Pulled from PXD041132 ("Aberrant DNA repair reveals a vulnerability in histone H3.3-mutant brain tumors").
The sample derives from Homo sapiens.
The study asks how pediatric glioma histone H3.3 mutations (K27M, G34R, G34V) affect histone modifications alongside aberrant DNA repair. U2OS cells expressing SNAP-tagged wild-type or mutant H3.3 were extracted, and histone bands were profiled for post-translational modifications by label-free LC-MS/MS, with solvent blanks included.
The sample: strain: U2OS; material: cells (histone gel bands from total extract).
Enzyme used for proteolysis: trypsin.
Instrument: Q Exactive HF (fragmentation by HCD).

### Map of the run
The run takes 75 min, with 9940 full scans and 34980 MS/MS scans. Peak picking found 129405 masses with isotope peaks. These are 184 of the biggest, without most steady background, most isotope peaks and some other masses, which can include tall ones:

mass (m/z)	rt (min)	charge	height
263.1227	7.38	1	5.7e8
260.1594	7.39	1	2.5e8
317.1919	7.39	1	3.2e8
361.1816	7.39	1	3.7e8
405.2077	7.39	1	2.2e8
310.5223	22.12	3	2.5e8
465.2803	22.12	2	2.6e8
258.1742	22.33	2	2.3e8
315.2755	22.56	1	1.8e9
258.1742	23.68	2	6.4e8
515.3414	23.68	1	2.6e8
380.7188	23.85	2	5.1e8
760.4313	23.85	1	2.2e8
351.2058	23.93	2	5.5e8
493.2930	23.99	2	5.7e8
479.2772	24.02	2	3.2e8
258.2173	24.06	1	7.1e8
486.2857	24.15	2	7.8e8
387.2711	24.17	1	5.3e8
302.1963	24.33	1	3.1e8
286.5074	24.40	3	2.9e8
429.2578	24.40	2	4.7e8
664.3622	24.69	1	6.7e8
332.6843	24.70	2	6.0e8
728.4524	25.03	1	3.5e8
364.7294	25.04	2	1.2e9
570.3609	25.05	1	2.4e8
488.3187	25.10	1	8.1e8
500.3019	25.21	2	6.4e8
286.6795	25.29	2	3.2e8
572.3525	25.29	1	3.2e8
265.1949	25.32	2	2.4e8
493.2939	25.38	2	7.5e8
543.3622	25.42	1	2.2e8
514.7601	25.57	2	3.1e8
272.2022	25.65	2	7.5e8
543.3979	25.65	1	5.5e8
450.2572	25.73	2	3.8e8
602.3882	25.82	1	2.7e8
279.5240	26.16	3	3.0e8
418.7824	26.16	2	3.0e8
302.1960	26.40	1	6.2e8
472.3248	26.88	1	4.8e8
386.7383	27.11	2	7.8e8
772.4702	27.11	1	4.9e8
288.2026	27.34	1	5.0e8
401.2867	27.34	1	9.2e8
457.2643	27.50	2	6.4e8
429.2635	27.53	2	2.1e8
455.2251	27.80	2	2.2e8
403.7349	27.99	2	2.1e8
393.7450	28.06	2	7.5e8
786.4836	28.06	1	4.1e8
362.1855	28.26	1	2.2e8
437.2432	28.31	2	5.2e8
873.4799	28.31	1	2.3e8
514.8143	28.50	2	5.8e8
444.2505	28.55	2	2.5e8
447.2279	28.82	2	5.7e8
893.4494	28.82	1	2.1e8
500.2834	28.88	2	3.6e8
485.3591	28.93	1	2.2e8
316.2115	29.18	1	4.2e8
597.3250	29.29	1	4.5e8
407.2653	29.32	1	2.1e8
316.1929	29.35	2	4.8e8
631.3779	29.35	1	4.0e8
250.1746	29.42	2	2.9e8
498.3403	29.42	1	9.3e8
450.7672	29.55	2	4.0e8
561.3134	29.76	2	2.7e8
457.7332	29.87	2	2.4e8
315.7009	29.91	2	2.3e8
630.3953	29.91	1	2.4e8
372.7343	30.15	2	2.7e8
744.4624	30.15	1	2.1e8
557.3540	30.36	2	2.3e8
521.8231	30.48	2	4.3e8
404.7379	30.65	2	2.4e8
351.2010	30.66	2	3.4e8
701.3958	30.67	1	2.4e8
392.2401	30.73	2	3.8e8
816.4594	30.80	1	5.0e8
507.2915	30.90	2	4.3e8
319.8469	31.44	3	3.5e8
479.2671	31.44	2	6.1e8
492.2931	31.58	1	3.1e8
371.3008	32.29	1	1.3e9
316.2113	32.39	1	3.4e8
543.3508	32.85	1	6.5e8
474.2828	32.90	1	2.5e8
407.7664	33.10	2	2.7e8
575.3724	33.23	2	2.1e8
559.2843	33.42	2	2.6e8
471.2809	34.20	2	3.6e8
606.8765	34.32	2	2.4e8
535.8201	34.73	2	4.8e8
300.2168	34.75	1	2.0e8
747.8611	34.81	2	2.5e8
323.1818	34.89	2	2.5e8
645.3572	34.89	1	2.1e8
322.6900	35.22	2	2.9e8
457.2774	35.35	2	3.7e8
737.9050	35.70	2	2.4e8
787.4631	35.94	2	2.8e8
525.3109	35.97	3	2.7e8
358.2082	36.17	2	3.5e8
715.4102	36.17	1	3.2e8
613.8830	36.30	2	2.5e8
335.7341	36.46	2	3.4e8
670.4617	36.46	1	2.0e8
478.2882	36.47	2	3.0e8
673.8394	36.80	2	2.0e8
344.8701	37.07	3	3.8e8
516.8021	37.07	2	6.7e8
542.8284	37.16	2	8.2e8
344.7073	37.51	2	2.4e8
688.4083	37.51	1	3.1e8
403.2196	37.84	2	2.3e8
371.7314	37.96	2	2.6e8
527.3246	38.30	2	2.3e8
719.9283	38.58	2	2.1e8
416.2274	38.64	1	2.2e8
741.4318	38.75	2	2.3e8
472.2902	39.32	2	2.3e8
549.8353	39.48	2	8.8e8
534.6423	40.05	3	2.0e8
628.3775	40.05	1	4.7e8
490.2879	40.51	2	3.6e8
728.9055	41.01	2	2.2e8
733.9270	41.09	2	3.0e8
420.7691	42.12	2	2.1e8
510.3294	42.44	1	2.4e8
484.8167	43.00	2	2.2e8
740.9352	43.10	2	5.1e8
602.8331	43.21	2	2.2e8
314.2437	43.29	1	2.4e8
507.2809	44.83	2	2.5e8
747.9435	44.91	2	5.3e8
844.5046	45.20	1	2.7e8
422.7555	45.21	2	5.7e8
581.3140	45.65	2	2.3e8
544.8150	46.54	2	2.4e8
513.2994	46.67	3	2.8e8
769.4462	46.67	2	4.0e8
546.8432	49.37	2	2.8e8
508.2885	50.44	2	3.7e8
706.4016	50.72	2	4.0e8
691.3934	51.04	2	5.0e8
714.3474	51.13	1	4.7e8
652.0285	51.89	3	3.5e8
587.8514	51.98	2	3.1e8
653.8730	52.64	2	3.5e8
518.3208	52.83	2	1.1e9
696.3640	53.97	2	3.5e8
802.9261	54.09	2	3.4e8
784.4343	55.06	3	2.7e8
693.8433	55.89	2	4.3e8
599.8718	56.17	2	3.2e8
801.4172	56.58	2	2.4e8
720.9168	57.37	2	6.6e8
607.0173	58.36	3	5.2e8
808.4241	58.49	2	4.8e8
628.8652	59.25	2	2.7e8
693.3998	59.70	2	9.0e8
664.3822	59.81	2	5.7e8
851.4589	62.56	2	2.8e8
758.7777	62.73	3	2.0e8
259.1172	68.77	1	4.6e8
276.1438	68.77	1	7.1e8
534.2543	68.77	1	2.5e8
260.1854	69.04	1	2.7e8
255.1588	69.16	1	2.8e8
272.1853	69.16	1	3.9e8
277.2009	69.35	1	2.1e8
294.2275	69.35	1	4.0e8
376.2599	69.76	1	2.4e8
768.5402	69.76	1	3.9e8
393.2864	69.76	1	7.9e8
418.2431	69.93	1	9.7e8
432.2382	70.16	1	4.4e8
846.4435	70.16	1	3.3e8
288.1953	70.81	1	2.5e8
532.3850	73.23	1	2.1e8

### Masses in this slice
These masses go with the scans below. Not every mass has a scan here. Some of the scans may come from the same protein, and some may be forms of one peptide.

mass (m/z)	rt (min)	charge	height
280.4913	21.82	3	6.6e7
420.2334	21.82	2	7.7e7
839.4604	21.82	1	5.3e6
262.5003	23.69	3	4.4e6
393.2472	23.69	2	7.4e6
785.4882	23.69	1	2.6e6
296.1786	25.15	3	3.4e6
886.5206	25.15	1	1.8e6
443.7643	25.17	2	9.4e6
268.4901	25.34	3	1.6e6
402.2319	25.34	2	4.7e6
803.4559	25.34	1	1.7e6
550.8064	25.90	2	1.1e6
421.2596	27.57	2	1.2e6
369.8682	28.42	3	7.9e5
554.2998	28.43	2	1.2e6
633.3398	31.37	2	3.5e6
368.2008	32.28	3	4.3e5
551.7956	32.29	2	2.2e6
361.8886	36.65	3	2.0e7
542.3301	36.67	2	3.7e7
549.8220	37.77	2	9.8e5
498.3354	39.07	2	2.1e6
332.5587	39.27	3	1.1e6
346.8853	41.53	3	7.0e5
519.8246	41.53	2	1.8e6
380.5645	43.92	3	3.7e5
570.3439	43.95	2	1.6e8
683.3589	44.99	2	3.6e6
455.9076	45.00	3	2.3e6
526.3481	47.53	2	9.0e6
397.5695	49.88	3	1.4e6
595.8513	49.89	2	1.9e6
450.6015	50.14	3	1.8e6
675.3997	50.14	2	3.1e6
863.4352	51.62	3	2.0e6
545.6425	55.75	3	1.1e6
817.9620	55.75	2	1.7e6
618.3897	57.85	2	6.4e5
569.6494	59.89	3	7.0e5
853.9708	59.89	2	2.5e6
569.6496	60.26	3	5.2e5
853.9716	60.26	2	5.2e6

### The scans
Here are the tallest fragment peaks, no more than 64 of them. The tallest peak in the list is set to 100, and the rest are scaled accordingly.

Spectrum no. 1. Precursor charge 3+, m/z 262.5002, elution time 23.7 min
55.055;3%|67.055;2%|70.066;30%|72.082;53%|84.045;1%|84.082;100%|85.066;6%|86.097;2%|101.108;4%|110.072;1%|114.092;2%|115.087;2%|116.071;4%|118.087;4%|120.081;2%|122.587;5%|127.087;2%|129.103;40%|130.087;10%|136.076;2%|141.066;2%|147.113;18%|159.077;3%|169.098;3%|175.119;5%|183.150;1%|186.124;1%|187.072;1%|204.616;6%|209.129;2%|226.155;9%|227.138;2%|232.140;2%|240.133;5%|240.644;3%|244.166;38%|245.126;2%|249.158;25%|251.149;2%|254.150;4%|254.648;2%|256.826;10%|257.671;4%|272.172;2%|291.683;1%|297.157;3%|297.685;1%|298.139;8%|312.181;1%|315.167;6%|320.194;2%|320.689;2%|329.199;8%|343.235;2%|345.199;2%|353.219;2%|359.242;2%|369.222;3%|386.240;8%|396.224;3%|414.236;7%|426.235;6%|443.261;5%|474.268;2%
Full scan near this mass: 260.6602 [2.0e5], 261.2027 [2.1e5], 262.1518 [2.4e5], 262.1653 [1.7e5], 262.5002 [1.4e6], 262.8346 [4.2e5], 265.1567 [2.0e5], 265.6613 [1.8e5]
What each peak is:
147.113  y1
244.166  y2
122.587  y2²⁺
343.235  y3
329.199  y6²⁺
186.124  b2
315.167  b3
443.261  b4
320.194  b6²⁺
129.103  y1-H2O
130.087  y1-NH3
226.155  y2-H2O
227.138  y2-NH3
291.683  y5-H2O²⁺
320.689  y6-NH3²⁺
169.098  b2-NH3
297.157  b3-H2O
298.139  b3-NH3
426.235  b4-NH3
101.108  a1
256.826  prec-NH3³⁺
159.077  internal GE-CO
187.072  internal GE
414.236  internal GEKV
70.066  imm(P)
72.082  imm(V)
84.045  imm(E-H2O)
84.082  imm(K-NH3)
Suggested sequence: KGEKVPK, confident

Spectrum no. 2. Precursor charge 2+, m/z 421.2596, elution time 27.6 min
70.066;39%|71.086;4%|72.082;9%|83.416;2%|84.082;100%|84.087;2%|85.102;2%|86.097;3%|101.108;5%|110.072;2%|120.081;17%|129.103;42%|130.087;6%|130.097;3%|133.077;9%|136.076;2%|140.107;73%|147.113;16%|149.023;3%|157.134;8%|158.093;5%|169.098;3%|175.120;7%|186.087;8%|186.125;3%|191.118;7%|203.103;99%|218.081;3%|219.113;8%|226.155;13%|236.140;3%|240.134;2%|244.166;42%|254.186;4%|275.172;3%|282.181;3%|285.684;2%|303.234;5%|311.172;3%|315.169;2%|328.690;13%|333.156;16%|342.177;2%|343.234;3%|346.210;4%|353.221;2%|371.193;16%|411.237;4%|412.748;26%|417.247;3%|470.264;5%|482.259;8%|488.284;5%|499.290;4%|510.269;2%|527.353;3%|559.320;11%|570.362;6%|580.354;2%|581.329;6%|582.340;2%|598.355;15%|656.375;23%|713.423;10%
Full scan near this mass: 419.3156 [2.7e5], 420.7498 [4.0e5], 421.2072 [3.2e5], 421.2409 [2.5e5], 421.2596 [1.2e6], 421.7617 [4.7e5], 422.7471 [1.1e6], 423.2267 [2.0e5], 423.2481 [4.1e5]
Compared with scan 1, the neutral mass is about 56.03 Da heavier. Shared peaks include scan 1's b2, b3, y1, y2 and y3. Moved by the same mass: that scan's b4 to 499.290.
What each peak is:
147.113  y1
244.166  y2
343.234  y3
527.353  y4
713.423  y6
186.125  b2
315.169  b3
499.290  b4
598.355  b5
129.103  y1-H2O
130.087  y1-NH3
226.155  y2-H2O
169.098  b2-NH3
482.259  b4-NH3
580.354  b5-H2O
581.329  b5-NH3
101.108  a1
570.362  a5
412.748  prec-NH3²⁺
371.193  internal GEK(prop)
470.264  internal GEK(prop)V
70.066  imm(P)
72.082  imm(V)
84.082  imm(K-NH3)
Suggested sequence: KGEK(prop)VPK, probable

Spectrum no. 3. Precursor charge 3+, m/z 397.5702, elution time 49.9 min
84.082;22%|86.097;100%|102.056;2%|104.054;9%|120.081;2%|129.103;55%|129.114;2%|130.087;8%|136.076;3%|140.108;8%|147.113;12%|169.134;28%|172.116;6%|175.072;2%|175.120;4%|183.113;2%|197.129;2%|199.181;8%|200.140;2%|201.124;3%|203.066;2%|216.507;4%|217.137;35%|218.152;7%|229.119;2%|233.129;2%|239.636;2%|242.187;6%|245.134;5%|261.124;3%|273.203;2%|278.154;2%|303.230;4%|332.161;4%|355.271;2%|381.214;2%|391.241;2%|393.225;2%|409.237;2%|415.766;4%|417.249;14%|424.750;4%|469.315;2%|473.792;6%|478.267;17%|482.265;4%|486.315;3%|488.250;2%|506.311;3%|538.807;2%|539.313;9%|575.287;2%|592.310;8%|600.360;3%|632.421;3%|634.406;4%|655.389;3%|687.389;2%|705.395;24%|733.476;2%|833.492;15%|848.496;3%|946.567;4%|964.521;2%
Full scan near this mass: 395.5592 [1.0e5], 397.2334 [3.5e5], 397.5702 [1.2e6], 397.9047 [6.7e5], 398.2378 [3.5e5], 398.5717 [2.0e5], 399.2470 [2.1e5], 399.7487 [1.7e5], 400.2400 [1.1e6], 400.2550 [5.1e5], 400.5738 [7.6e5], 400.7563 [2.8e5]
What each peak is:
147.113  y1
218.152  y2
381.214  y3
478.267  y4
239.636  y4²⁺
592.310  y5
705.395  y6
833.492  y7
417.249  y7²⁺
946.567  y8
473.792  y8²⁺
539.313  y9²⁺
245.134  b2
486.315  b4
129.103  y1-H2O
130.087  y1-NH3
200.140  y2-H2O
201.124  y2-NH3
575.287  y5-NH3
217.137  a2
233.129  internal PY-CO
242.187  internal LK
261.124  internal PY
332.161  internal PYA
355.271  internal LKL
469.315  internal LKLN
488.250  internal LNPY
84.082  imm(K-NH3)
86.097  imm(L/I)
104.054  imm(M)
136.076  imm(Y)
Suggested sequence: IMLKLNPYAK, confident

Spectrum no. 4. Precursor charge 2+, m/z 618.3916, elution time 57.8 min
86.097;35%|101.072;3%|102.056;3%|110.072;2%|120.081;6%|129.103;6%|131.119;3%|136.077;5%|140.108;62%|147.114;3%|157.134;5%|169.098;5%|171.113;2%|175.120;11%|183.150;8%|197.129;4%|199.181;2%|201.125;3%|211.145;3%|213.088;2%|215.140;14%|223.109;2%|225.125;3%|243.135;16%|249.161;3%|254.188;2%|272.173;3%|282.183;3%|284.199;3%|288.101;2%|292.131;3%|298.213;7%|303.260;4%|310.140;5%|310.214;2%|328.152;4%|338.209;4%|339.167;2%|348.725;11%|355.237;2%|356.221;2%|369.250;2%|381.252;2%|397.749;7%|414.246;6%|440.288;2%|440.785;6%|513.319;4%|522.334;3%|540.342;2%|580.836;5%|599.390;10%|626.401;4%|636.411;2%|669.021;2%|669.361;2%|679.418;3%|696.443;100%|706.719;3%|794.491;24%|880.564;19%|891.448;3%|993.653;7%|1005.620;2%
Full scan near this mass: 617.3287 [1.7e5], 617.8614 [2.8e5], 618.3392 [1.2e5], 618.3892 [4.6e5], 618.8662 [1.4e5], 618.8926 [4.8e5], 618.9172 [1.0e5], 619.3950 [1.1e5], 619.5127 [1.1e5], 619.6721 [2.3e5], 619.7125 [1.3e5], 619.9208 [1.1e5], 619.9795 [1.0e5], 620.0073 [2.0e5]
What each peak is:
175.120  y1
599.390  y5
696.443  y6
348.725  y6²⁺
880.564  y7
440.785  y7²⁺
993.653  y8
243.135  b2
356.221  b3
540.342  b4
679.418  y6-NH3
225.125  b2-H2O
338.209  b3-H2O
522.334  b4-H2O
102.056  a1
215.140  a2
254.188  internal K(prop)P-CO
282.183  internal K(prop)P
298.213  internal IK(prop)
86.097  imm(L/I)
Suggested sequence: ELIK(prop)PPTILR, probable

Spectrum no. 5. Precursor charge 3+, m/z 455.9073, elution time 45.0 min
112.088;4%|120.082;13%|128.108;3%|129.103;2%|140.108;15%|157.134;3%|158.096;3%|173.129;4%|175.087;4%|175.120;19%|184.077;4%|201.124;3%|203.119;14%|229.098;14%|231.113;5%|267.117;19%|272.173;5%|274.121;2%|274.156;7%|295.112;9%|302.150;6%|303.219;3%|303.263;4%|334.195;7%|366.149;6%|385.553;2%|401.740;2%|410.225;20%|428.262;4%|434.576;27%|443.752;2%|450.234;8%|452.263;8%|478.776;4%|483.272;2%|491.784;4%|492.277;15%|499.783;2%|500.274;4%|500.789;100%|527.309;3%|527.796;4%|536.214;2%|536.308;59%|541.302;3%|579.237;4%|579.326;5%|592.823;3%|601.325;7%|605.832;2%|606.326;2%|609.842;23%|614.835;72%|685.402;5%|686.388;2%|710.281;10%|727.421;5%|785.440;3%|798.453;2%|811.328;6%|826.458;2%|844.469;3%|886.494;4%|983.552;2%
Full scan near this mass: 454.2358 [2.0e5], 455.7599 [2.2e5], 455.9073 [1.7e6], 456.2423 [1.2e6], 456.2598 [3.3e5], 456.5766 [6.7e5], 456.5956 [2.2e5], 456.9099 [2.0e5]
What each peak is:
175.120  y1
401.740  y5²⁺
452.263  y6²⁺
500.789  y7²⁺
334.195  y7³⁺
536.308  y8²⁺
609.842  y9²⁺
295.112  b2
366.149  b3
500.274  y3-NH3
601.325  y4-NH3
785.440  y5-NH3
886.494  y6-NH3
443.752  y6-NH3²⁺
983.552  y7-NH3
491.784  y7-H2O²⁺
492.277  y7-NH3²⁺
527.796  y8-NH3²⁺
231.113  b2-CH4SO
302.150  b3-CH4SO
267.117  a2
434.576  prec-CH4SO³⁺
450.234  prec-NH3³⁺
826.458  internal PTK(prop)TWR
112.088  imm(R-NH3)
120.082  imm(F)
Suggested sequence: M(ox)FAPTK(prop)TWRR, probable

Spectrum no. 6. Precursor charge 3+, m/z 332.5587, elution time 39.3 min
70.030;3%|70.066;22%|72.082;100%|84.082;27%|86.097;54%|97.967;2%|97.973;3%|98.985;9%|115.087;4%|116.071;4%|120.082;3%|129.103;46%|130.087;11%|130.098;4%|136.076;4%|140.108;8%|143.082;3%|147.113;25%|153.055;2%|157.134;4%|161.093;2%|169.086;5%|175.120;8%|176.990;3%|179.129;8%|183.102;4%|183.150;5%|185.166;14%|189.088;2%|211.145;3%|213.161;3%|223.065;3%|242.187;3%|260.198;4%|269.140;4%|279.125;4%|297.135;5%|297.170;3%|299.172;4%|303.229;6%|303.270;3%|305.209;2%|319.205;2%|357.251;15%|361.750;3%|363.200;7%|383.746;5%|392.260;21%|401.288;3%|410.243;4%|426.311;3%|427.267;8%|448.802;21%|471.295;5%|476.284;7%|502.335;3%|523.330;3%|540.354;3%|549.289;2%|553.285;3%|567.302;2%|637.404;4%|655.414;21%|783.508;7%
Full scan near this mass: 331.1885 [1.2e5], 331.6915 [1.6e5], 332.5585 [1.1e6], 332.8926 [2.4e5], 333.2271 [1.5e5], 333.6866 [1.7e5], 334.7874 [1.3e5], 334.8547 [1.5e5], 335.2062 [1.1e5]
What each peak is:
147.113  y1
260.198  y2
357.251  y3
179.129  y3²⁺
471.295  y4
655.414  y5
783.508  y6
392.260  y6²⁺
448.802  y7²⁺
213.161  b2
129.103  y1-H2O
130.087  y1-NH3
242.187  y2-H2O
383.746  y6-NH3²⁺
185.166  a2
183.150  internal PL-CO
211.145  internal PL
299.172  internal K(prop)N
426.311  internal LKK(prop)
427.267  internal KK(prop)N
540.354  internal LKK(prop)N
70.066  imm(P)
72.082  imm(V)
84.082  imm(K-NH3)
86.097  imm(L/I)
Suggested sequence: VLKK(prop)NPLK, probable

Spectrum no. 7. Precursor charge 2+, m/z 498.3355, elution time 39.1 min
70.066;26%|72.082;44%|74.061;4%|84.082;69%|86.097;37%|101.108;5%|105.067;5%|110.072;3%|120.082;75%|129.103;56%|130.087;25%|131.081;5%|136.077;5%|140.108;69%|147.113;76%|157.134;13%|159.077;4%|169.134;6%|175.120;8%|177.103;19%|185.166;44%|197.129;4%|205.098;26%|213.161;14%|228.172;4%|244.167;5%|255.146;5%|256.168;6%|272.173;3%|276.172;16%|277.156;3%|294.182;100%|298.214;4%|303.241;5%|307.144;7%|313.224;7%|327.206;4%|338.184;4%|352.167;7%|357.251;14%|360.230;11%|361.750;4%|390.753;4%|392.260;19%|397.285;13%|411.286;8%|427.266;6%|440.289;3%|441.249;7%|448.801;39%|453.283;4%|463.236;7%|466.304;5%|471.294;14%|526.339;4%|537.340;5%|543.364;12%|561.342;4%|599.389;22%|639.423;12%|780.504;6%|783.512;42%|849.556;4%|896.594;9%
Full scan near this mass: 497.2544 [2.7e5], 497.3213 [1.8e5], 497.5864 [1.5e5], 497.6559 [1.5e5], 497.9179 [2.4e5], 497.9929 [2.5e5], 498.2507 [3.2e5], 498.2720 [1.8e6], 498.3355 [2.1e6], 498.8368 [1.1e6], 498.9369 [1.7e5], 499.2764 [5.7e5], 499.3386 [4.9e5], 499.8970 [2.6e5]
The same neutral mass as scan 6, at another charge and at about the same time. A modification may sit on another residue here, which would move the fragments between the two sites. Shared peaks include that scan's b2, y1, y3, y4, y6, y6²⁺ and y7²⁺.
What each peak is:
147.113  y1
357.251  y3
471.294  y4
599.389  y5
783.512  y6
392.260  y6²⁺
896.594  y7
448.801  y7²⁺
213.161  b2
397.285  b3
639.423  b5
849.556  b7
129.103  y1-H2O
130.087  y1-NH3
453.283  y4-H2O
440.289  y7-NH3²⁺
360.230  b6-NH3²⁺
185.166  a2
298.214  internal LK(prop)
313.224  internal K(prop)K
427.266  internal K(prop)KN
70.066  imm(P)
72.082  imm(V)
84.082  imm(K-NH3)
86.097  imm(L/I)
101.108  imm(K)
Suggested sequence: VLK(prop)KNPLK, probable

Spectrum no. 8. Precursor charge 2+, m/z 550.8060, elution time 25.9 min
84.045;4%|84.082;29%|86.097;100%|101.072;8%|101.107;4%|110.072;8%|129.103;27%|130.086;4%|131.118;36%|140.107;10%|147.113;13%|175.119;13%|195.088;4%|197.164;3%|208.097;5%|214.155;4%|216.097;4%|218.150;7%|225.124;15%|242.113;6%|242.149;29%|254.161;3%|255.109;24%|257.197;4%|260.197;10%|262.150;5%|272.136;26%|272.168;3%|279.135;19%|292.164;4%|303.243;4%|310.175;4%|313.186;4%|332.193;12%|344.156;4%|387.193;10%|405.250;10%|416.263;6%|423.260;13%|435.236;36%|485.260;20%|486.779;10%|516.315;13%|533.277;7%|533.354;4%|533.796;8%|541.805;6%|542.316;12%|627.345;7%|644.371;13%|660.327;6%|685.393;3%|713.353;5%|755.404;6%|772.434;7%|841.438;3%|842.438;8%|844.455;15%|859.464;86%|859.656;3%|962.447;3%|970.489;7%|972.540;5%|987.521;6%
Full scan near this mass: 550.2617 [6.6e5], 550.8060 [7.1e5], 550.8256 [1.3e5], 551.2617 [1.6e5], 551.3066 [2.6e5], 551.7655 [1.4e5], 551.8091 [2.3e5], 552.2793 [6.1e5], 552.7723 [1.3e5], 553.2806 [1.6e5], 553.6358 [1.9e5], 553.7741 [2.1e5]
What each peak is:
147.113  y1
218.150  y2
332.193  y3
516.315  y4
644.371  y5
772.434  y6
859.464  y7
987.521  y8
242.149  b2
129.103  y1-H2O
130.086  y1-NH3
627.345  y5-NH3
755.404  y6-NH3
842.438  y7-NH3
970.489  y8-NH3
485.260  y8-H2O²⁺
225.124  b2-NH3
214.155  a2
541.805  prec-H2O²⁺
216.097  internal QS
313.186  internal QK(prop)
344.156  internal QSQ
84.045  imm(Q-NH3)
84.082  imm(K-NH3)
86.097  imm(L/I)
101.072  imm(Q)
101.107  imm(K)
Suggested sequence: IQSQQK(prop)NAK, probable

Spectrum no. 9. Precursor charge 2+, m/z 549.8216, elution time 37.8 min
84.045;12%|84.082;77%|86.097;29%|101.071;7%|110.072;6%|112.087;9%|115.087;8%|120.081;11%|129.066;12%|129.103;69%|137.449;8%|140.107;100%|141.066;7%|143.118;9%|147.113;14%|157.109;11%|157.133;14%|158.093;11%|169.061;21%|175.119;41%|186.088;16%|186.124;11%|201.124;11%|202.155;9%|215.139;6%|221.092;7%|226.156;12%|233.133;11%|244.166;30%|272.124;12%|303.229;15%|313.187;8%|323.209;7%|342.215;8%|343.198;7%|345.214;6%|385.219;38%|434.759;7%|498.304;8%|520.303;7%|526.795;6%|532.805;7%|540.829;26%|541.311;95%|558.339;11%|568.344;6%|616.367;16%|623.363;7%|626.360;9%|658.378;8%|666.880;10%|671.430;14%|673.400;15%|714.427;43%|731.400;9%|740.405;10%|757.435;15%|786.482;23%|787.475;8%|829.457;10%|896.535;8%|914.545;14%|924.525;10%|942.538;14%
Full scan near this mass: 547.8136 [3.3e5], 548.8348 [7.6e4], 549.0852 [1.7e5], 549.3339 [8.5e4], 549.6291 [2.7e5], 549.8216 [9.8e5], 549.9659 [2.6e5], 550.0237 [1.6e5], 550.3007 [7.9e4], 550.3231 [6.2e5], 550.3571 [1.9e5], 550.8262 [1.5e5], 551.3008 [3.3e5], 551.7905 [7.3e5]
What each peak is:
175.119  y1
714.427  y5
829.457  y6
942.538  y7
385.219  b3
498.304  b4
626.360  b5
740.405  b6
924.525  b7
157.109  y1-H2O
158.093  y1-NH3
342.215  y2-NH3
896.535  a7
541.311  prec-NH3²⁺
84.045  imm(Q-NH3)
86.097  imm(L/I)
101.071  imm(Q)
112.087  imm(R-NH3)
Suggested sequence: RLDIQNK(prop)R, probable

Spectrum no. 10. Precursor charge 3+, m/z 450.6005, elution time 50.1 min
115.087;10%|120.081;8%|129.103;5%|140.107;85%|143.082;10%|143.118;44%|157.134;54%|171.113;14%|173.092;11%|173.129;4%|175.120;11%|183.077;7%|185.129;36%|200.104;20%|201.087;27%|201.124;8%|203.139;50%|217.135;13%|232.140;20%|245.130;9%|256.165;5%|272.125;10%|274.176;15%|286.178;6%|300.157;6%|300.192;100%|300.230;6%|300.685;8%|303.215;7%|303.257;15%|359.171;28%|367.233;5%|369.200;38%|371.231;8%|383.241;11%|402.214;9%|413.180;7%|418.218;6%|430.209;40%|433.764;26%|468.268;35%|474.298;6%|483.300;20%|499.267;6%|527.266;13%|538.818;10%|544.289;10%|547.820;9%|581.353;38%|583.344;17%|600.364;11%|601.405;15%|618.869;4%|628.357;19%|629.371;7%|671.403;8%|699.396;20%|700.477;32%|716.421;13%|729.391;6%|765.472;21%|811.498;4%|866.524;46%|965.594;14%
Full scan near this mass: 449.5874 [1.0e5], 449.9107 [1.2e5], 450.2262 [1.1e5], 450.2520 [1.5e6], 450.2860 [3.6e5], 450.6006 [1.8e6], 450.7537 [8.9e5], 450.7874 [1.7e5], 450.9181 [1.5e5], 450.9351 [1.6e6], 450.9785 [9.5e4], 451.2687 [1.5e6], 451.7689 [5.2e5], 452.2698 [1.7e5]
What each peak is:
175.120  y1
232.140  y2
369.200  y3
468.268  y4
581.353  y5
765.472  y6
383.241  y6²⁺
866.524  y7
433.764  y7²⁺
965.594  y8
483.300  y8²⁺
547.820  y9²⁺
583.344  y10²⁺
185.129  b2
256.165  b3
474.298  y8-H2O²⁺
538.818  y9-H2O²⁺
157.134  a2
272.125  internal AAE
300.157  internal AEV
Suggested sequence: LAAEVTK(prop)LVHGR, probable

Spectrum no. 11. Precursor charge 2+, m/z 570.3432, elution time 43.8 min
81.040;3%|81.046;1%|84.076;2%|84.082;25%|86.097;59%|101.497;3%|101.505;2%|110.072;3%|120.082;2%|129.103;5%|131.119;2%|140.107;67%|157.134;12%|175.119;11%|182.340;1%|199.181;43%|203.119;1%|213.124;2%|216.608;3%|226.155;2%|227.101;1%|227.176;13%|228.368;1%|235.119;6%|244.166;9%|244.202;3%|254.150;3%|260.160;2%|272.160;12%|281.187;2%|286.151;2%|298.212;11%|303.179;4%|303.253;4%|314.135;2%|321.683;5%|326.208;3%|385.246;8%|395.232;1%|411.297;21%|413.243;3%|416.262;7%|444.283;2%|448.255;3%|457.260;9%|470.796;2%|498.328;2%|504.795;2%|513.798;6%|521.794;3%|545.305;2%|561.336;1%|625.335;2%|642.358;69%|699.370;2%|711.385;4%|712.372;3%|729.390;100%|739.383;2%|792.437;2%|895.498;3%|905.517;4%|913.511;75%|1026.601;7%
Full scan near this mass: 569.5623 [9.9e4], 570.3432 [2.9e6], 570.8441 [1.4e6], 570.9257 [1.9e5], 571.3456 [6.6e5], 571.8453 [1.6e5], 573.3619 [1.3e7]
What each peak is:
175.119  y1
303.179  y2
416.262  y3
545.305  y4
642.358  y5
321.683  y5²⁺
729.390  y6
913.511  y7
457.260  y7²⁺
1026.601  y8
513.798  y8²⁺
227.176  b2
411.297  b3
498.328  b4
286.151  y2-NH3
625.335  y5-NH3
711.385  y6-H2O
895.498  y7-H2O
448.255  y7-H2O²⁺
504.795  y8-H2O²⁺
199.181  a2
561.336  prec-H2O²⁺
227.101  internal PE
244.166  internal K(prop)S-CO
254.150  internal K(prop)S-H2O
272.160  internal K(prop)S
298.212  internal LK(prop)
314.135  internal SPE
385.246  internal LK(prop)S
86.097  imm(L/I)
Suggested sequence: ILK(prop)SPEIQR, probable

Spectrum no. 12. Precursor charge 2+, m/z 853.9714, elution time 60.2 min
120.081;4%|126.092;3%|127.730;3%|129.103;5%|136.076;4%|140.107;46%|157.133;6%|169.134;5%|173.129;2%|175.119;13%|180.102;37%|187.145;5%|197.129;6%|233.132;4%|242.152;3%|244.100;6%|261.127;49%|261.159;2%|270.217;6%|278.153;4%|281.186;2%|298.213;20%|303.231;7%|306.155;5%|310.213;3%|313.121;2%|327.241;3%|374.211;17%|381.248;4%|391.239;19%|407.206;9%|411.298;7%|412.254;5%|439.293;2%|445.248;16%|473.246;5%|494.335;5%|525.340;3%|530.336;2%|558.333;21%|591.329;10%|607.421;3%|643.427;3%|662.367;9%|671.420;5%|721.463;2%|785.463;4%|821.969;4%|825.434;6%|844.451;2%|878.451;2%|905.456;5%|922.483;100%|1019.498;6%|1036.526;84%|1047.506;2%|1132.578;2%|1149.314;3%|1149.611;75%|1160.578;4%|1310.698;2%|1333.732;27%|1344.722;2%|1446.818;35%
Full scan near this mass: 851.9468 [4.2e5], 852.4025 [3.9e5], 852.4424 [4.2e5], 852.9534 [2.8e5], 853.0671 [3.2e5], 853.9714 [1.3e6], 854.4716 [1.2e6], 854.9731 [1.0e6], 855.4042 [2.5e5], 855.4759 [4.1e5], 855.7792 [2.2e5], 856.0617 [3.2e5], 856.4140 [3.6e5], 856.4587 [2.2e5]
What each peak is:
175.119  y1
407.206  y3
591.329  y4
662.367  y5
825.434  y6
922.483  y7
1036.526  y8
1149.611  y9
1333.732  y10
1446.818  y11
261.127  b2
374.211  b3
558.333  b4
671.420  b5
785.463  b6
905.456  y7-NH3
1019.498  y8-NH3
1132.578  y9-NH3
197.129  b2-CH4SO
310.213  b3-CH4SO
494.335  b4-CH4SO
607.421  b5-CH4SO
721.463  b6-CH4SO
233.132  a2
530.336  a4
821.969  prec-CH4SO²⁺
270.217  internal LK(prop)-CO
298.213  internal LK(prop)
411.298  internal LK(prop)L
412.254  internal K(prop)LN
445.248  internal M(ox)LK(prop)
525.340  internal LK(prop)LN
136.076  imm(Y)
Suggested sequence: IM(ox)LK(prop)LNPYAK(prop)TMR, probable

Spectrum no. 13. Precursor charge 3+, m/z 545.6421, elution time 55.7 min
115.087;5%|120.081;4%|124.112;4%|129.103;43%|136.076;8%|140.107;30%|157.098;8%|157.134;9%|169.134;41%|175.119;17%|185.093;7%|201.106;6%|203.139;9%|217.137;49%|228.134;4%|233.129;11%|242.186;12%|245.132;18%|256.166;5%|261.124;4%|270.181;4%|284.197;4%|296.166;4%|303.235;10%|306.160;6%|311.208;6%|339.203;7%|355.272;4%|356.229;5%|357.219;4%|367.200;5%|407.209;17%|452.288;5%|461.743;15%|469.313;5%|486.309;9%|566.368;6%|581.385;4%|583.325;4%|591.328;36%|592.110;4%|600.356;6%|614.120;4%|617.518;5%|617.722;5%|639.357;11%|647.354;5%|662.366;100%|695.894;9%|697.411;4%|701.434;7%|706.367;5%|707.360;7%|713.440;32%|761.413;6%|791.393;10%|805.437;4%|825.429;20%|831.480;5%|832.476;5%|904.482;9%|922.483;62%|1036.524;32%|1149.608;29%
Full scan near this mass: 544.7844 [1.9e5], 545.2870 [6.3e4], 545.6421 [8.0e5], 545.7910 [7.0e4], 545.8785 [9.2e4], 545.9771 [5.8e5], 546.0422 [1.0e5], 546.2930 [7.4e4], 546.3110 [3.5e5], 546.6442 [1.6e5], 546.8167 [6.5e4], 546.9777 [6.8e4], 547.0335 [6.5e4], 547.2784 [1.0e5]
Relative to scan 12, this peptide measures about 72.02 Da lighter. Shared peaks include scan 12's y1, y3, y4, y5, y6, y7, y8 and y9. Moved by the same mass: scan 12's b4 to 486.309, b6 to 713.440.
What each peak is:
175.119  y1
306.160  y2
407.209  y3
591.328  y4
296.166  y4²⁺
662.366  y5
825.429  y6
922.483  y7
461.743  y7²⁺
1036.524  y8
1149.608  y9
639.357  y10²⁺
695.894  y11²⁺
761.413  y12²⁺
245.132  b2
486.309  b4
713.440  b6
357.219  b6²⁺
904.482  y7-H2O
581.385  b5-H2O
217.137  a2
228.134  internal LN
233.129  internal PY-CO
242.186  internal LK
256.166  internal AK(prop)
261.124  internal PY
355.272  internal LKL
356.229  internal KLN
469.313  internal LKLN
136.076  imm(Y)
Suggested sequence: IMLKLNPYAK(prop)TMR, probable

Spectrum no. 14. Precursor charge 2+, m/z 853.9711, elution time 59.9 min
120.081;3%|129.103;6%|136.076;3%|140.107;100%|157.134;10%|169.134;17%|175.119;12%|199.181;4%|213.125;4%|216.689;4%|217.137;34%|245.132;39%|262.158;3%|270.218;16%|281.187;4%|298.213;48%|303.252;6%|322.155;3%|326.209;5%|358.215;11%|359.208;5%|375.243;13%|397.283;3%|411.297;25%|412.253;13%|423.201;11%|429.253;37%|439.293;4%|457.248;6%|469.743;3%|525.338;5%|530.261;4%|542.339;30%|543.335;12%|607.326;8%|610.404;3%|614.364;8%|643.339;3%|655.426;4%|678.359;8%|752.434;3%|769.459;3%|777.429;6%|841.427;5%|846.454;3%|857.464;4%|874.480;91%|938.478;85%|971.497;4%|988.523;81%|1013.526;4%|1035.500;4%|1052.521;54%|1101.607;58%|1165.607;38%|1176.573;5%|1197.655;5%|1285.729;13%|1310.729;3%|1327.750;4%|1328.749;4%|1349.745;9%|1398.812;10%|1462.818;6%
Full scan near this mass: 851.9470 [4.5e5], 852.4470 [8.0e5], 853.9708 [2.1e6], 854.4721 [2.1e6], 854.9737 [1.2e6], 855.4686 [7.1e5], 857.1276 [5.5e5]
What each peak is:
175.119  y1
322.155  y2
423.201  y3
607.326  y4
678.359  y5
841.427  y6
938.478  y7
469.743  y7²⁺
1052.521  y8
1165.607  y9
1462.818  y11
245.132  b2
358.215  b3
542.339  b4
655.426  b5
769.459  b6
614.364  y5-CH4SO
777.429  y6-CH4SO
874.480  y7-CH4SO
988.523  y8-CH4SO
1035.500  y8-NH3
1101.607  y9-CH4SO
1285.729  y10-CH4SO
1398.812  y11-CH4SO
752.434  b6-NH3
217.137  a2
411.297  internal LK(prop)L
429.253  internal MLK(prop)
525.338  internal LK(prop)LN
136.076  imm(Y)
Suggested sequence: IMLK(prop)LNPYAK(prop)TM(ox)R, probable

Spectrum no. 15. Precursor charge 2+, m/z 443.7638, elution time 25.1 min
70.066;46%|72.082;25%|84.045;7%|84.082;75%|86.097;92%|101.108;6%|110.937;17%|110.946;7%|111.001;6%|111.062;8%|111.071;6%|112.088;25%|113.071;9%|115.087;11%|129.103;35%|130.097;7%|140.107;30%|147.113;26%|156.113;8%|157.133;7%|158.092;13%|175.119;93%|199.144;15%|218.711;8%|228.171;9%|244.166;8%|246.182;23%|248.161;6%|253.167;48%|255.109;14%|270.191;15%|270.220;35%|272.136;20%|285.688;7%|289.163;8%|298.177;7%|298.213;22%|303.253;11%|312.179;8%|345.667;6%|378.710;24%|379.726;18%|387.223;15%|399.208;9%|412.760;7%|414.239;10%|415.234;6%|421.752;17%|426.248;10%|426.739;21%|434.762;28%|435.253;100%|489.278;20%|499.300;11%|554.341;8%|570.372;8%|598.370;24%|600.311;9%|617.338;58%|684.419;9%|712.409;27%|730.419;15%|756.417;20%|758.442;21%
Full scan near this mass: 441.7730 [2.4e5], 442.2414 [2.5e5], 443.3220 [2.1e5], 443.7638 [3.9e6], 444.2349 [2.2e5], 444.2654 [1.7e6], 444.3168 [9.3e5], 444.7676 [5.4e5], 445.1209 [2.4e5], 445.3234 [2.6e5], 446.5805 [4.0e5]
What each peak is:
175.119  y1
289.163  y2
489.278  y4
617.338  y5
387.223  y6²⁺
270.191  b2
499.300  b4
598.370  b5
712.409  b6
158.092  y1-NH3
272.136  y2-NH3
600.311  y5-NH3
756.417  y6-NH3
378.710  y6-NH3²⁺
253.167  b2-NH3
570.372  a5
684.419  a6
434.762  prec-H2O²⁺
435.253  prec-NH3²⁺
72.082  imm(V)
84.045  imm(Q-NH3)
86.097  imm(L/I)
112.088  imm(R-NH3)
Suggested sequence: IRQTVNR, confident

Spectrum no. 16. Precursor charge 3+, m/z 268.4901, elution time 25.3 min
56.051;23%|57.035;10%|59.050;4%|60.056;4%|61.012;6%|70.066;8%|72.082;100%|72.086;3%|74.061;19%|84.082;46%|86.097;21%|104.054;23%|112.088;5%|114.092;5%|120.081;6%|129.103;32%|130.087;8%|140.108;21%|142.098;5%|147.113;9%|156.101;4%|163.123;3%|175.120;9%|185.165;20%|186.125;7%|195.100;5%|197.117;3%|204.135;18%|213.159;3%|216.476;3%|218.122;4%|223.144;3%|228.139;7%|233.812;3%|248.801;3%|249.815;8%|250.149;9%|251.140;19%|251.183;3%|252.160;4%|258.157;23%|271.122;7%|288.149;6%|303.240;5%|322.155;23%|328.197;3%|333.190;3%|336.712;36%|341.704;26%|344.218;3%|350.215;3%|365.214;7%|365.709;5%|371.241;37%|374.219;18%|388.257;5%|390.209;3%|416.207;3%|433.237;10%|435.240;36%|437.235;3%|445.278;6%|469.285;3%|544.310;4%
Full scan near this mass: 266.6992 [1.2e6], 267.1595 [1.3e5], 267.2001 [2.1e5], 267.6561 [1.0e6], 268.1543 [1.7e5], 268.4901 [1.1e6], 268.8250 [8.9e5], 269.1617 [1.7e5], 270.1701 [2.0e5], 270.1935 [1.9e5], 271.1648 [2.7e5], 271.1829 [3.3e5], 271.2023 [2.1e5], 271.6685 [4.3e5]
What each peak is:
147.113  y1
74.061  y1²⁺
204.135  y2
388.257  y3
445.278  y4
223.144  y4²⁺
336.712  y6²⁺
288.149  b2
416.207  b4
129.103  y1-H2O
130.087  y1-NH3
186.125  y2-H2O
250.149  y5-NH3²⁺
328.197  y6-NH3²⁺
271.122  b2-NH3
84.082  imm(K-NH3)
104.054  imm(M)
112.088  imm(R-NH3)
Suggested sequence: MRAGK(prop)GK, probable

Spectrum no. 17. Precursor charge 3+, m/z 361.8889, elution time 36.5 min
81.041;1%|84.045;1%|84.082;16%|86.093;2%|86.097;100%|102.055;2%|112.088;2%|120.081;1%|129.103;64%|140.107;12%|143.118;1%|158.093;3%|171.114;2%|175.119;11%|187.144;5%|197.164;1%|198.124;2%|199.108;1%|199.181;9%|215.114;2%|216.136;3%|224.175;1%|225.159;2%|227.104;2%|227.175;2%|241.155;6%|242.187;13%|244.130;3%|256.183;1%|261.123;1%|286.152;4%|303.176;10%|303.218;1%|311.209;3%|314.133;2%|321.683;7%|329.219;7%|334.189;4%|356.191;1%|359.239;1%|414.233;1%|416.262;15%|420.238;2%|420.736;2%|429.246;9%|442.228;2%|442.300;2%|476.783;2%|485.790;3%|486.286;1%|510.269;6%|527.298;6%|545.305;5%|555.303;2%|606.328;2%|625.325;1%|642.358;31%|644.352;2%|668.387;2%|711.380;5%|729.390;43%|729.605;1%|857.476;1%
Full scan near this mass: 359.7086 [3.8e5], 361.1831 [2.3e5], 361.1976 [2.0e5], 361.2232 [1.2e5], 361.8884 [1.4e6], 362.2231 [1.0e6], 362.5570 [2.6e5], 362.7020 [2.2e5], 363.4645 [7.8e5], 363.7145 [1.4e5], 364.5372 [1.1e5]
Relative to scan 11, the neutral mass is about 56.03 Da lighter. The peaks in common include that scan's b2, y1, y2, y3, y4, y5, y5²⁺ and y6. Moved by the same mass, divided by the ion's charge: that scan's b4 to 442.300, y7²⁺ to 429.246, y8²⁺ to 485.790.
What each peak is:
175.119  y1
303.176  y2
416.262  y3
545.305  y4
642.358  y5
321.683  y5²⁺
729.390  y6
429.246  y7²⁺
485.790  y8²⁺
227.175  b2
442.300  b4
158.093  y1-NH3
286.152  y2-NH3
527.298  y4-H2O
625.325  y5-NH3
711.380  y6-H2O
356.191  y6-H2O²⁺
420.238  y7-H2O²⁺
420.736  y7-NH3²⁺
476.783  y8-H2O²⁺
199.181  a2
198.124  internal KS-H2O
199.108  internal PE-CO
216.136  internal KS
227.104  internal PE
242.187  internal LK
311.209  internal LKS-H2O
314.133  internal SPE
329.219  internal LKS
442.228  internal KSPE
84.045  imm(E-H2O)
84.082  imm(K-NH3)
86.097  imm(L/I)
102.055  imm(E)
112.088  imm(R-NH3)
Suggested sequence: ILKSPEIQR, confident

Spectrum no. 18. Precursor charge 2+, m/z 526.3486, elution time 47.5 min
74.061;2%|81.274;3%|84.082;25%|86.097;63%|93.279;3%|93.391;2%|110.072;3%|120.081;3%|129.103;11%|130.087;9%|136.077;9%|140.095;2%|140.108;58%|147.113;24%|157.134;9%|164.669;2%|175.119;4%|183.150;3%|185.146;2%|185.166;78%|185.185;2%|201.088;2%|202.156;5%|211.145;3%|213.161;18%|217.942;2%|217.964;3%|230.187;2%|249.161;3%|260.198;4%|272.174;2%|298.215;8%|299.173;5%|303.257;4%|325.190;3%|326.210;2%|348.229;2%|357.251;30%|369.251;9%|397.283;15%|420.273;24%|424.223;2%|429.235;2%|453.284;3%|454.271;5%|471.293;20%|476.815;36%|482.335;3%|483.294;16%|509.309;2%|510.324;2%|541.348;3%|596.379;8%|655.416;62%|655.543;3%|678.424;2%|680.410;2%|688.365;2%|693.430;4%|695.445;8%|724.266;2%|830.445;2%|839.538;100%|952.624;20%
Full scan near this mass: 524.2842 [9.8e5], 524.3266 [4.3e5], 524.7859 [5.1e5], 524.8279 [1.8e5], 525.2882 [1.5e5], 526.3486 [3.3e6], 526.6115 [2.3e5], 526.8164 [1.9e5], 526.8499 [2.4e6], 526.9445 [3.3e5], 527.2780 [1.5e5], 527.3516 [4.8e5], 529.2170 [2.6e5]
Relative to scan 7, the neutral mass is about 56.03 Da heavier. Shared peaks include that scan's b2, b3, y1, y3 and y4. Moved by the same mass, divided by the ion's charge: that scan's b5 to 695.445, y5 to 655.416, y6 to 839.538, y6²⁺ to 420.273, y7 to 952.624.
What each peak is:
147.113  y1
260.198  y2
357.251  y3
471.293  y4
655.416  y5
839.538  y6
420.273  y6²⁺
952.624  y7
476.815  y7²⁺
213.161  b2
397.283  b3
695.445  b5
348.229  b5²⁺
129.103  y1-H2O
130.087  y1-NH3
453.284  y4-H2O
454.271  y4-NH3
678.424  b5-NH3
185.166  a2
183.150  internal PL-CO
211.145  internal PL
298.215  internal LK(prop)
299.173  internal K(prop)N
325.190  internal NPL
369.251  internal K(prop)K(prop)
482.335  internal LK(prop)K(prop)
483.294  internal K(prop)K(prop)N
509.309  internal K(prop)NPL
596.379  internal LK(prop)K(prop)N
84.082  imm(K-NH3)
86.097  imm(L/I)
Suggested sequence: VLK(prop)K(prop)NPLK, probable

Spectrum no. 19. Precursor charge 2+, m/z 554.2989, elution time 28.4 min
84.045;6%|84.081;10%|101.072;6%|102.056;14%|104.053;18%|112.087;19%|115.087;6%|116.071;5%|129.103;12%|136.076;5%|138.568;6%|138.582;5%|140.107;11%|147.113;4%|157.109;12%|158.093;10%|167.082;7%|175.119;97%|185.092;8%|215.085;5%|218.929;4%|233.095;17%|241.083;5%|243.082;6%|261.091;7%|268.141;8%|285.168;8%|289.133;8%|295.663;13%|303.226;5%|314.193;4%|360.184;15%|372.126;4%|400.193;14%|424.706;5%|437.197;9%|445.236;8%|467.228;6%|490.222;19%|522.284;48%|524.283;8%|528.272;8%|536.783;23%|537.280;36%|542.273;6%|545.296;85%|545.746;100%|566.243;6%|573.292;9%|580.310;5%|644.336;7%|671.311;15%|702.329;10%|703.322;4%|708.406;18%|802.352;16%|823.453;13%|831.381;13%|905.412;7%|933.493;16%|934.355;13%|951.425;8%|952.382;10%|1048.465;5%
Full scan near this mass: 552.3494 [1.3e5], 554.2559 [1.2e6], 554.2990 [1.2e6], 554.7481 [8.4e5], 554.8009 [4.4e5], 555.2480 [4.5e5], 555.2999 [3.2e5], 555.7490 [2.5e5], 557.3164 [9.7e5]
What each peak is:
175.119  y1
467.228  y3
580.310  y4
708.406  y5
285.168  b2
400.193  b3
157.109  y1-H2O
158.093  y1-NH3
268.141  b2-NH3
101.072  a1
545.296  prec-H2O²⁺
84.045  imm(E-H2O)
84.081  imm(K-NH3)
102.056  imm(E)
112.087  imm(R-NH3)
136.076  imm(Y)
Suggested sequence: QRDKLYER, confident

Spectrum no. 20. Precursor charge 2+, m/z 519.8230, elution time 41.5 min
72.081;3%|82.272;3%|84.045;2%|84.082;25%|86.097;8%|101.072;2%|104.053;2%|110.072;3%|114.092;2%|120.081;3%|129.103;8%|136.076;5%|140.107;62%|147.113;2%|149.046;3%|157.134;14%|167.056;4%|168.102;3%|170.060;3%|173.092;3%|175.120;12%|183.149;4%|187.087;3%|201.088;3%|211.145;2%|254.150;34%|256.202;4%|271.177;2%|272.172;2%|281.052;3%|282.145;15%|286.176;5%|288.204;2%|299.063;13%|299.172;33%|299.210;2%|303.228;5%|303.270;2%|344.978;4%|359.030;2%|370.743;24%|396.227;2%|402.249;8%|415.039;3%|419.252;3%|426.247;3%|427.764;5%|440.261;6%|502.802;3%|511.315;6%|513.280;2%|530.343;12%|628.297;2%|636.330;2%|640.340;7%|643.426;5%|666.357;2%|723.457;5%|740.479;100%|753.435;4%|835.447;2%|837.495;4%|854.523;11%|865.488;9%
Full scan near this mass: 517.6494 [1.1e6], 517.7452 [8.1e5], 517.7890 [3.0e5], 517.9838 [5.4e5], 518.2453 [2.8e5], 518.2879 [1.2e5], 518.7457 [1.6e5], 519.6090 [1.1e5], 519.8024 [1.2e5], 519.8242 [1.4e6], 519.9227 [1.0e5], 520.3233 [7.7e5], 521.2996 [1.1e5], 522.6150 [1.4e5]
What each peak is:
175.120  y1
288.204  y2
402.249  y3
530.343  y4
643.426  y5
740.479  y6
370.743  y6²⁺
854.523  y7
427.764  y7²⁺
299.172  b2
396.227  b3
723.457  y6-NH3
837.495  y7-NH3
419.252  y7-NH3²⁺
282.145  b2-NH3
157.134  a1
271.177  a2
511.315  prec-NH3²⁺
183.149  internal PL-CO
211.145  internal PL
84.082  imm(K-NH3)
86.097  imm(L/I)
Suggested sequence: K(prop)NPLKNLR, probable

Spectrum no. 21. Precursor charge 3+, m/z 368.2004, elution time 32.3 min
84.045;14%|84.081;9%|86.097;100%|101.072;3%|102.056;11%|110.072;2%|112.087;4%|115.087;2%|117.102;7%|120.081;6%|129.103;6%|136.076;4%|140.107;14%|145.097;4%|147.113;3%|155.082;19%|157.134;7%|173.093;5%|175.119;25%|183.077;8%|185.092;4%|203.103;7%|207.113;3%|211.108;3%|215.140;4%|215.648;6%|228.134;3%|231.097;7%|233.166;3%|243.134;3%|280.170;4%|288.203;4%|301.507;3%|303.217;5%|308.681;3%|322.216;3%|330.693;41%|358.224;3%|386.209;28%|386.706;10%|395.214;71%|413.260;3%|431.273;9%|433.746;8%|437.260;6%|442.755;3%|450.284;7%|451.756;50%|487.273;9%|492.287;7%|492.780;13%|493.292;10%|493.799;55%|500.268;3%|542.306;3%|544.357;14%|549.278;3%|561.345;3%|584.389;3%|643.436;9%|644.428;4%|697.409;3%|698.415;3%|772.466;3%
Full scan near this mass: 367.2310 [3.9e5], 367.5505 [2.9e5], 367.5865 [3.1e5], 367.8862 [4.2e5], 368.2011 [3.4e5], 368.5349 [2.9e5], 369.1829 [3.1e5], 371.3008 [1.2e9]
What each peak is:
175.119  y1
215.648  y3²⁺
280.170  y4²⁺
330.693  y5²⁺
395.214  y6²⁺
451.756  y7²⁺
301.507  y7³⁺
487.273  y8²⁺
413.260  y3-NH3
542.306  y4-NH3
386.209  y6-H2O²⁺
386.706  y6-NH3²⁺
442.755  y7-H2O²⁺
183.077  b2-H2O
102.056  a1
173.093  a2
203.103  internal ET-CO
215.140  internal LE-CO
231.097  internal ET
243.134  internal LE
84.045  imm(E-H2O)
86.097  imm(L/I)
112.087  imm(R-NH3)
Suggested sequence: EALETERVR, confident

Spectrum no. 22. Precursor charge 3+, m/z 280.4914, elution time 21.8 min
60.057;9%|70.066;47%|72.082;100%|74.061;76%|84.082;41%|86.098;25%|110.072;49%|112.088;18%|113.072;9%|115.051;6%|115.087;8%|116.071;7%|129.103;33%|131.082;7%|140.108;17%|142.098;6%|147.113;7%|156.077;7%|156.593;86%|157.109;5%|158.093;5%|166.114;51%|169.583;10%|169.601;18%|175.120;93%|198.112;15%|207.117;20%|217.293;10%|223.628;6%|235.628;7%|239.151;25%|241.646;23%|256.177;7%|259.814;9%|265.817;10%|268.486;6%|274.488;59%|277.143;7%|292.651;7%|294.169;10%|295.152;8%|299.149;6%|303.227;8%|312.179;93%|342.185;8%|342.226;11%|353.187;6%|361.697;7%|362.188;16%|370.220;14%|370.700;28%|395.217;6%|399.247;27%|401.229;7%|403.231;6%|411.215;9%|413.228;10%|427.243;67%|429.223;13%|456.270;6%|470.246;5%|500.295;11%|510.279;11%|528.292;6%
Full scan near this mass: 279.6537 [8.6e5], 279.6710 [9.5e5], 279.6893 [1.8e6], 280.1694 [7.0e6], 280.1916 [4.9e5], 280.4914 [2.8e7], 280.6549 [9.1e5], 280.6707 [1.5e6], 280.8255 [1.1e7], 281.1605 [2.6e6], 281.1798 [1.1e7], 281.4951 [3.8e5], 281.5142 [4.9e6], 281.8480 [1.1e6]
What each peak is:
175.120  y1
312.179  y2
156.593  y2²⁺
413.228  y3
207.117  y3²⁺
470.246  y4
235.628  y4²⁺
292.651  y6²⁺
370.700  y7²⁺
256.177  b2
370.220  b4
427.243  b5
528.292  b6
157.109  y1-H2O
158.093  y1-NH3
294.169  y2-H2O
295.152  y2-NH3
395.217  y3-H2O
198.112  y3-H2O²⁺
361.697  y7-H2O²⁺
362.188  y7-NH3²⁺
239.151  b2-NH3
510.279  b6-H2O
342.226  a4
399.247  a5
500.295  a6
274.488  prec-H2O³⁺
115.051  internal GG
72.082  imm(V)
74.061  imm(T)
110.072  imm(H)
112.088  imm(R-NH3)
Suggested sequence: VRGGGTHR, confident

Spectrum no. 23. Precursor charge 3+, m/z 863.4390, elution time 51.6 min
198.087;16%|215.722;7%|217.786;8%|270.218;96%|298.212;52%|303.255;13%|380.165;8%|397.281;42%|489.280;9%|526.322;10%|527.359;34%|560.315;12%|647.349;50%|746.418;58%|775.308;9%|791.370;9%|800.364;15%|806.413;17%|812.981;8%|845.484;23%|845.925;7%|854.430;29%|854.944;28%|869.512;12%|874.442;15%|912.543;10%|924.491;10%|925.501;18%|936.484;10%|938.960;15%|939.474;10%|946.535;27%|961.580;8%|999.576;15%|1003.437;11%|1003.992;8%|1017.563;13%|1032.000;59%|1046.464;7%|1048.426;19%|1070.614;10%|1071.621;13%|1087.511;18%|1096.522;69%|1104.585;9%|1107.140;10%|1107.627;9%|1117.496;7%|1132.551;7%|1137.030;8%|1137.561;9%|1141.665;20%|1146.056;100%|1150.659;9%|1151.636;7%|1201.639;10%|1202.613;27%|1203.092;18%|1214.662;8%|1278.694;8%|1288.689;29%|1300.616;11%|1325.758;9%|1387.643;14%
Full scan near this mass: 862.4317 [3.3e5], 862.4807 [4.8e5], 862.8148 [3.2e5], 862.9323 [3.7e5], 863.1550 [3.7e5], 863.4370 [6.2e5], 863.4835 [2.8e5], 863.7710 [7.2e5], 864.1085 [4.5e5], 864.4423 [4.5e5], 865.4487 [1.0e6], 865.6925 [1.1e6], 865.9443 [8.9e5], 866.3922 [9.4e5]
What each peak is:
489.280  y4
560.315  y5
647.349  y6
746.418  y7
845.484  y8
946.535  y9
1017.563  y10
1104.585  y11
1201.639  y12
1288.689  y13
845.925  y16²⁺
874.442  y17²⁺
938.960  y18²⁺
1032.000  y20²⁺
1096.522  y21²⁺
1146.056  y22²⁺
1202.613  y23²⁺
298.212  b2
397.281  b3
526.322  b4
1300.616  b11
1387.643  b12
999.576  y10-H2O
1087.511  y21-H2O²⁺
1137.030  y22-H2O²⁺
270.218  a2
Suggested sequence: K(prop)LVEGEEGRMDSPSATVVSAVQSR, probable

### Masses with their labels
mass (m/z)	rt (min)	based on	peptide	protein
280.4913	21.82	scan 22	VRGGGTHR	RPL4
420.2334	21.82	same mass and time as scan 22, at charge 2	VRGGGTHR	RPL4
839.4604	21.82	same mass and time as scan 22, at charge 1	VRGGGTHR	RPL4
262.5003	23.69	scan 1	KGEKVPK	HMGN2
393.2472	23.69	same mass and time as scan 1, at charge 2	KGEKVPK	HMGN2
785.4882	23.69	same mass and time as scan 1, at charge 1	KGEKVPK	HMGN2
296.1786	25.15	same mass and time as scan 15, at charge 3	IRQTVNR	PURB (or a close relative)
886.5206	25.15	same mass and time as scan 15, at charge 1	IRQTVNR	PURB (or a close relative)
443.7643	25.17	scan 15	IRQTVNR	PURB (or a close relative)
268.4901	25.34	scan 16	MRAGK(prop)GK	RPL4
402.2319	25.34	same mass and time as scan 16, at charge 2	MRAGK(prop)GK	RPL4
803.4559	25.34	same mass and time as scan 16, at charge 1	MRAGK(prop)GK	RPL4
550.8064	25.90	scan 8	IQSQQK(prop)NAK	ZNF706
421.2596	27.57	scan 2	KGEK(prop)VPK	HMGN2
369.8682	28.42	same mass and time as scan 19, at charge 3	QRDKLYER	PURB
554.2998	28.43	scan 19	QRDKLYER	PURB
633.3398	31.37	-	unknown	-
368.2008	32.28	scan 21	EALETERVR	YARS2
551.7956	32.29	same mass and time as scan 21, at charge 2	EALETERVR	YARS2
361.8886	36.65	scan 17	ILKSPEIQR	RPL4
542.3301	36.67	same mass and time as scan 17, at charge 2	ILKSPEIQR	RPL4
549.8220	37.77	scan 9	RLDIQNK(prop)R	PURB
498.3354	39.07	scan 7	VLK(prop)KNPLK	RPL4
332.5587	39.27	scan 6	VLKK(prop)NPLK	RPL4
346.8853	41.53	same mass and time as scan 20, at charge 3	K(prop)NPLKNLR	RPL4
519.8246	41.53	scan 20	K(prop)NPLKNLR	RPL4
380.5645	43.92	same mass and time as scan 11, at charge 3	ILK(prop)SPEIQR	RPL4
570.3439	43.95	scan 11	ILK(prop)SPEIQR	RPL4
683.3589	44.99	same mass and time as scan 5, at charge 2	M(ox)FAPTK(prop)TWRR	RPL4
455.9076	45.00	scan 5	M(ox)FAPTK(prop)TWRR	RPL4
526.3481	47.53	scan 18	VLK(prop)K(prop)NPLK	RPL4
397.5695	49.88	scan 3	IMLKLNPYAK	RPL4
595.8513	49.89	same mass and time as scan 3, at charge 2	IMLKLNPYAK	RPL4
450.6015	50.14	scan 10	LAAEVTK(prop)LVHGR	YARS2
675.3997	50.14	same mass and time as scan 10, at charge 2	LAAEVTK(prop)LVHGR	YARS2
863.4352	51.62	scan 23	K(prop)LVEGEEGRMDSPSATVVSAVQSR	KRT80 (or a close relative), a contaminant
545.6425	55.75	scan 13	IMLKLNPYAK(prop)TMR	RPL4
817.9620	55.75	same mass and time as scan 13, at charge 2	IMLKLNPYAK(prop)TMR	RPL4
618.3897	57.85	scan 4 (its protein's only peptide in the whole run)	ELIK(prop)PPTILR	AP3M1 (or a close relative) (rests on one peptide)
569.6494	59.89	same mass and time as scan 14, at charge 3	IMLK(prop)LNPYAK(prop)TM(ox)R	RPL4
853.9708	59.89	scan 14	IMLK(prop)LNPYAK(prop)TM(ox)R	RPL4
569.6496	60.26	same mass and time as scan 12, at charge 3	IM(ox)LK(prop)LNPYAK(prop)TMR	RPL4
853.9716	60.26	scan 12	IM(ox)LK(prop)LNPYAK(prop)TMR	RPL4

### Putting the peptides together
- Scans 3, 5, 6, 7, 11, 12, 13, 14, 16, 17, 18, 20 and 22: 8 peptides of Large ribosomal subunit protein uL4 (RPL4, P36578). These scans cover residues 79-86, 101-110, 189-195, 292-300 and 313-336 of its 427 residues.
- Scans 9, 15 and 19: 3 peptides of Transcriptional regulator protein Pur-beta (PURB, Q96QR8). These scans cover residues 38-45, 146-152 and 286-293 of its 312 residues. 1 of the peptides could also come from a close relative.
- Scans 10 and 21: 2 peptides of Tyrosine--tRNA ligase, mitochondrial (YARS2, Q9Y2Z4). These scans cover residues 130-138 and 349-360 of its 477 residues.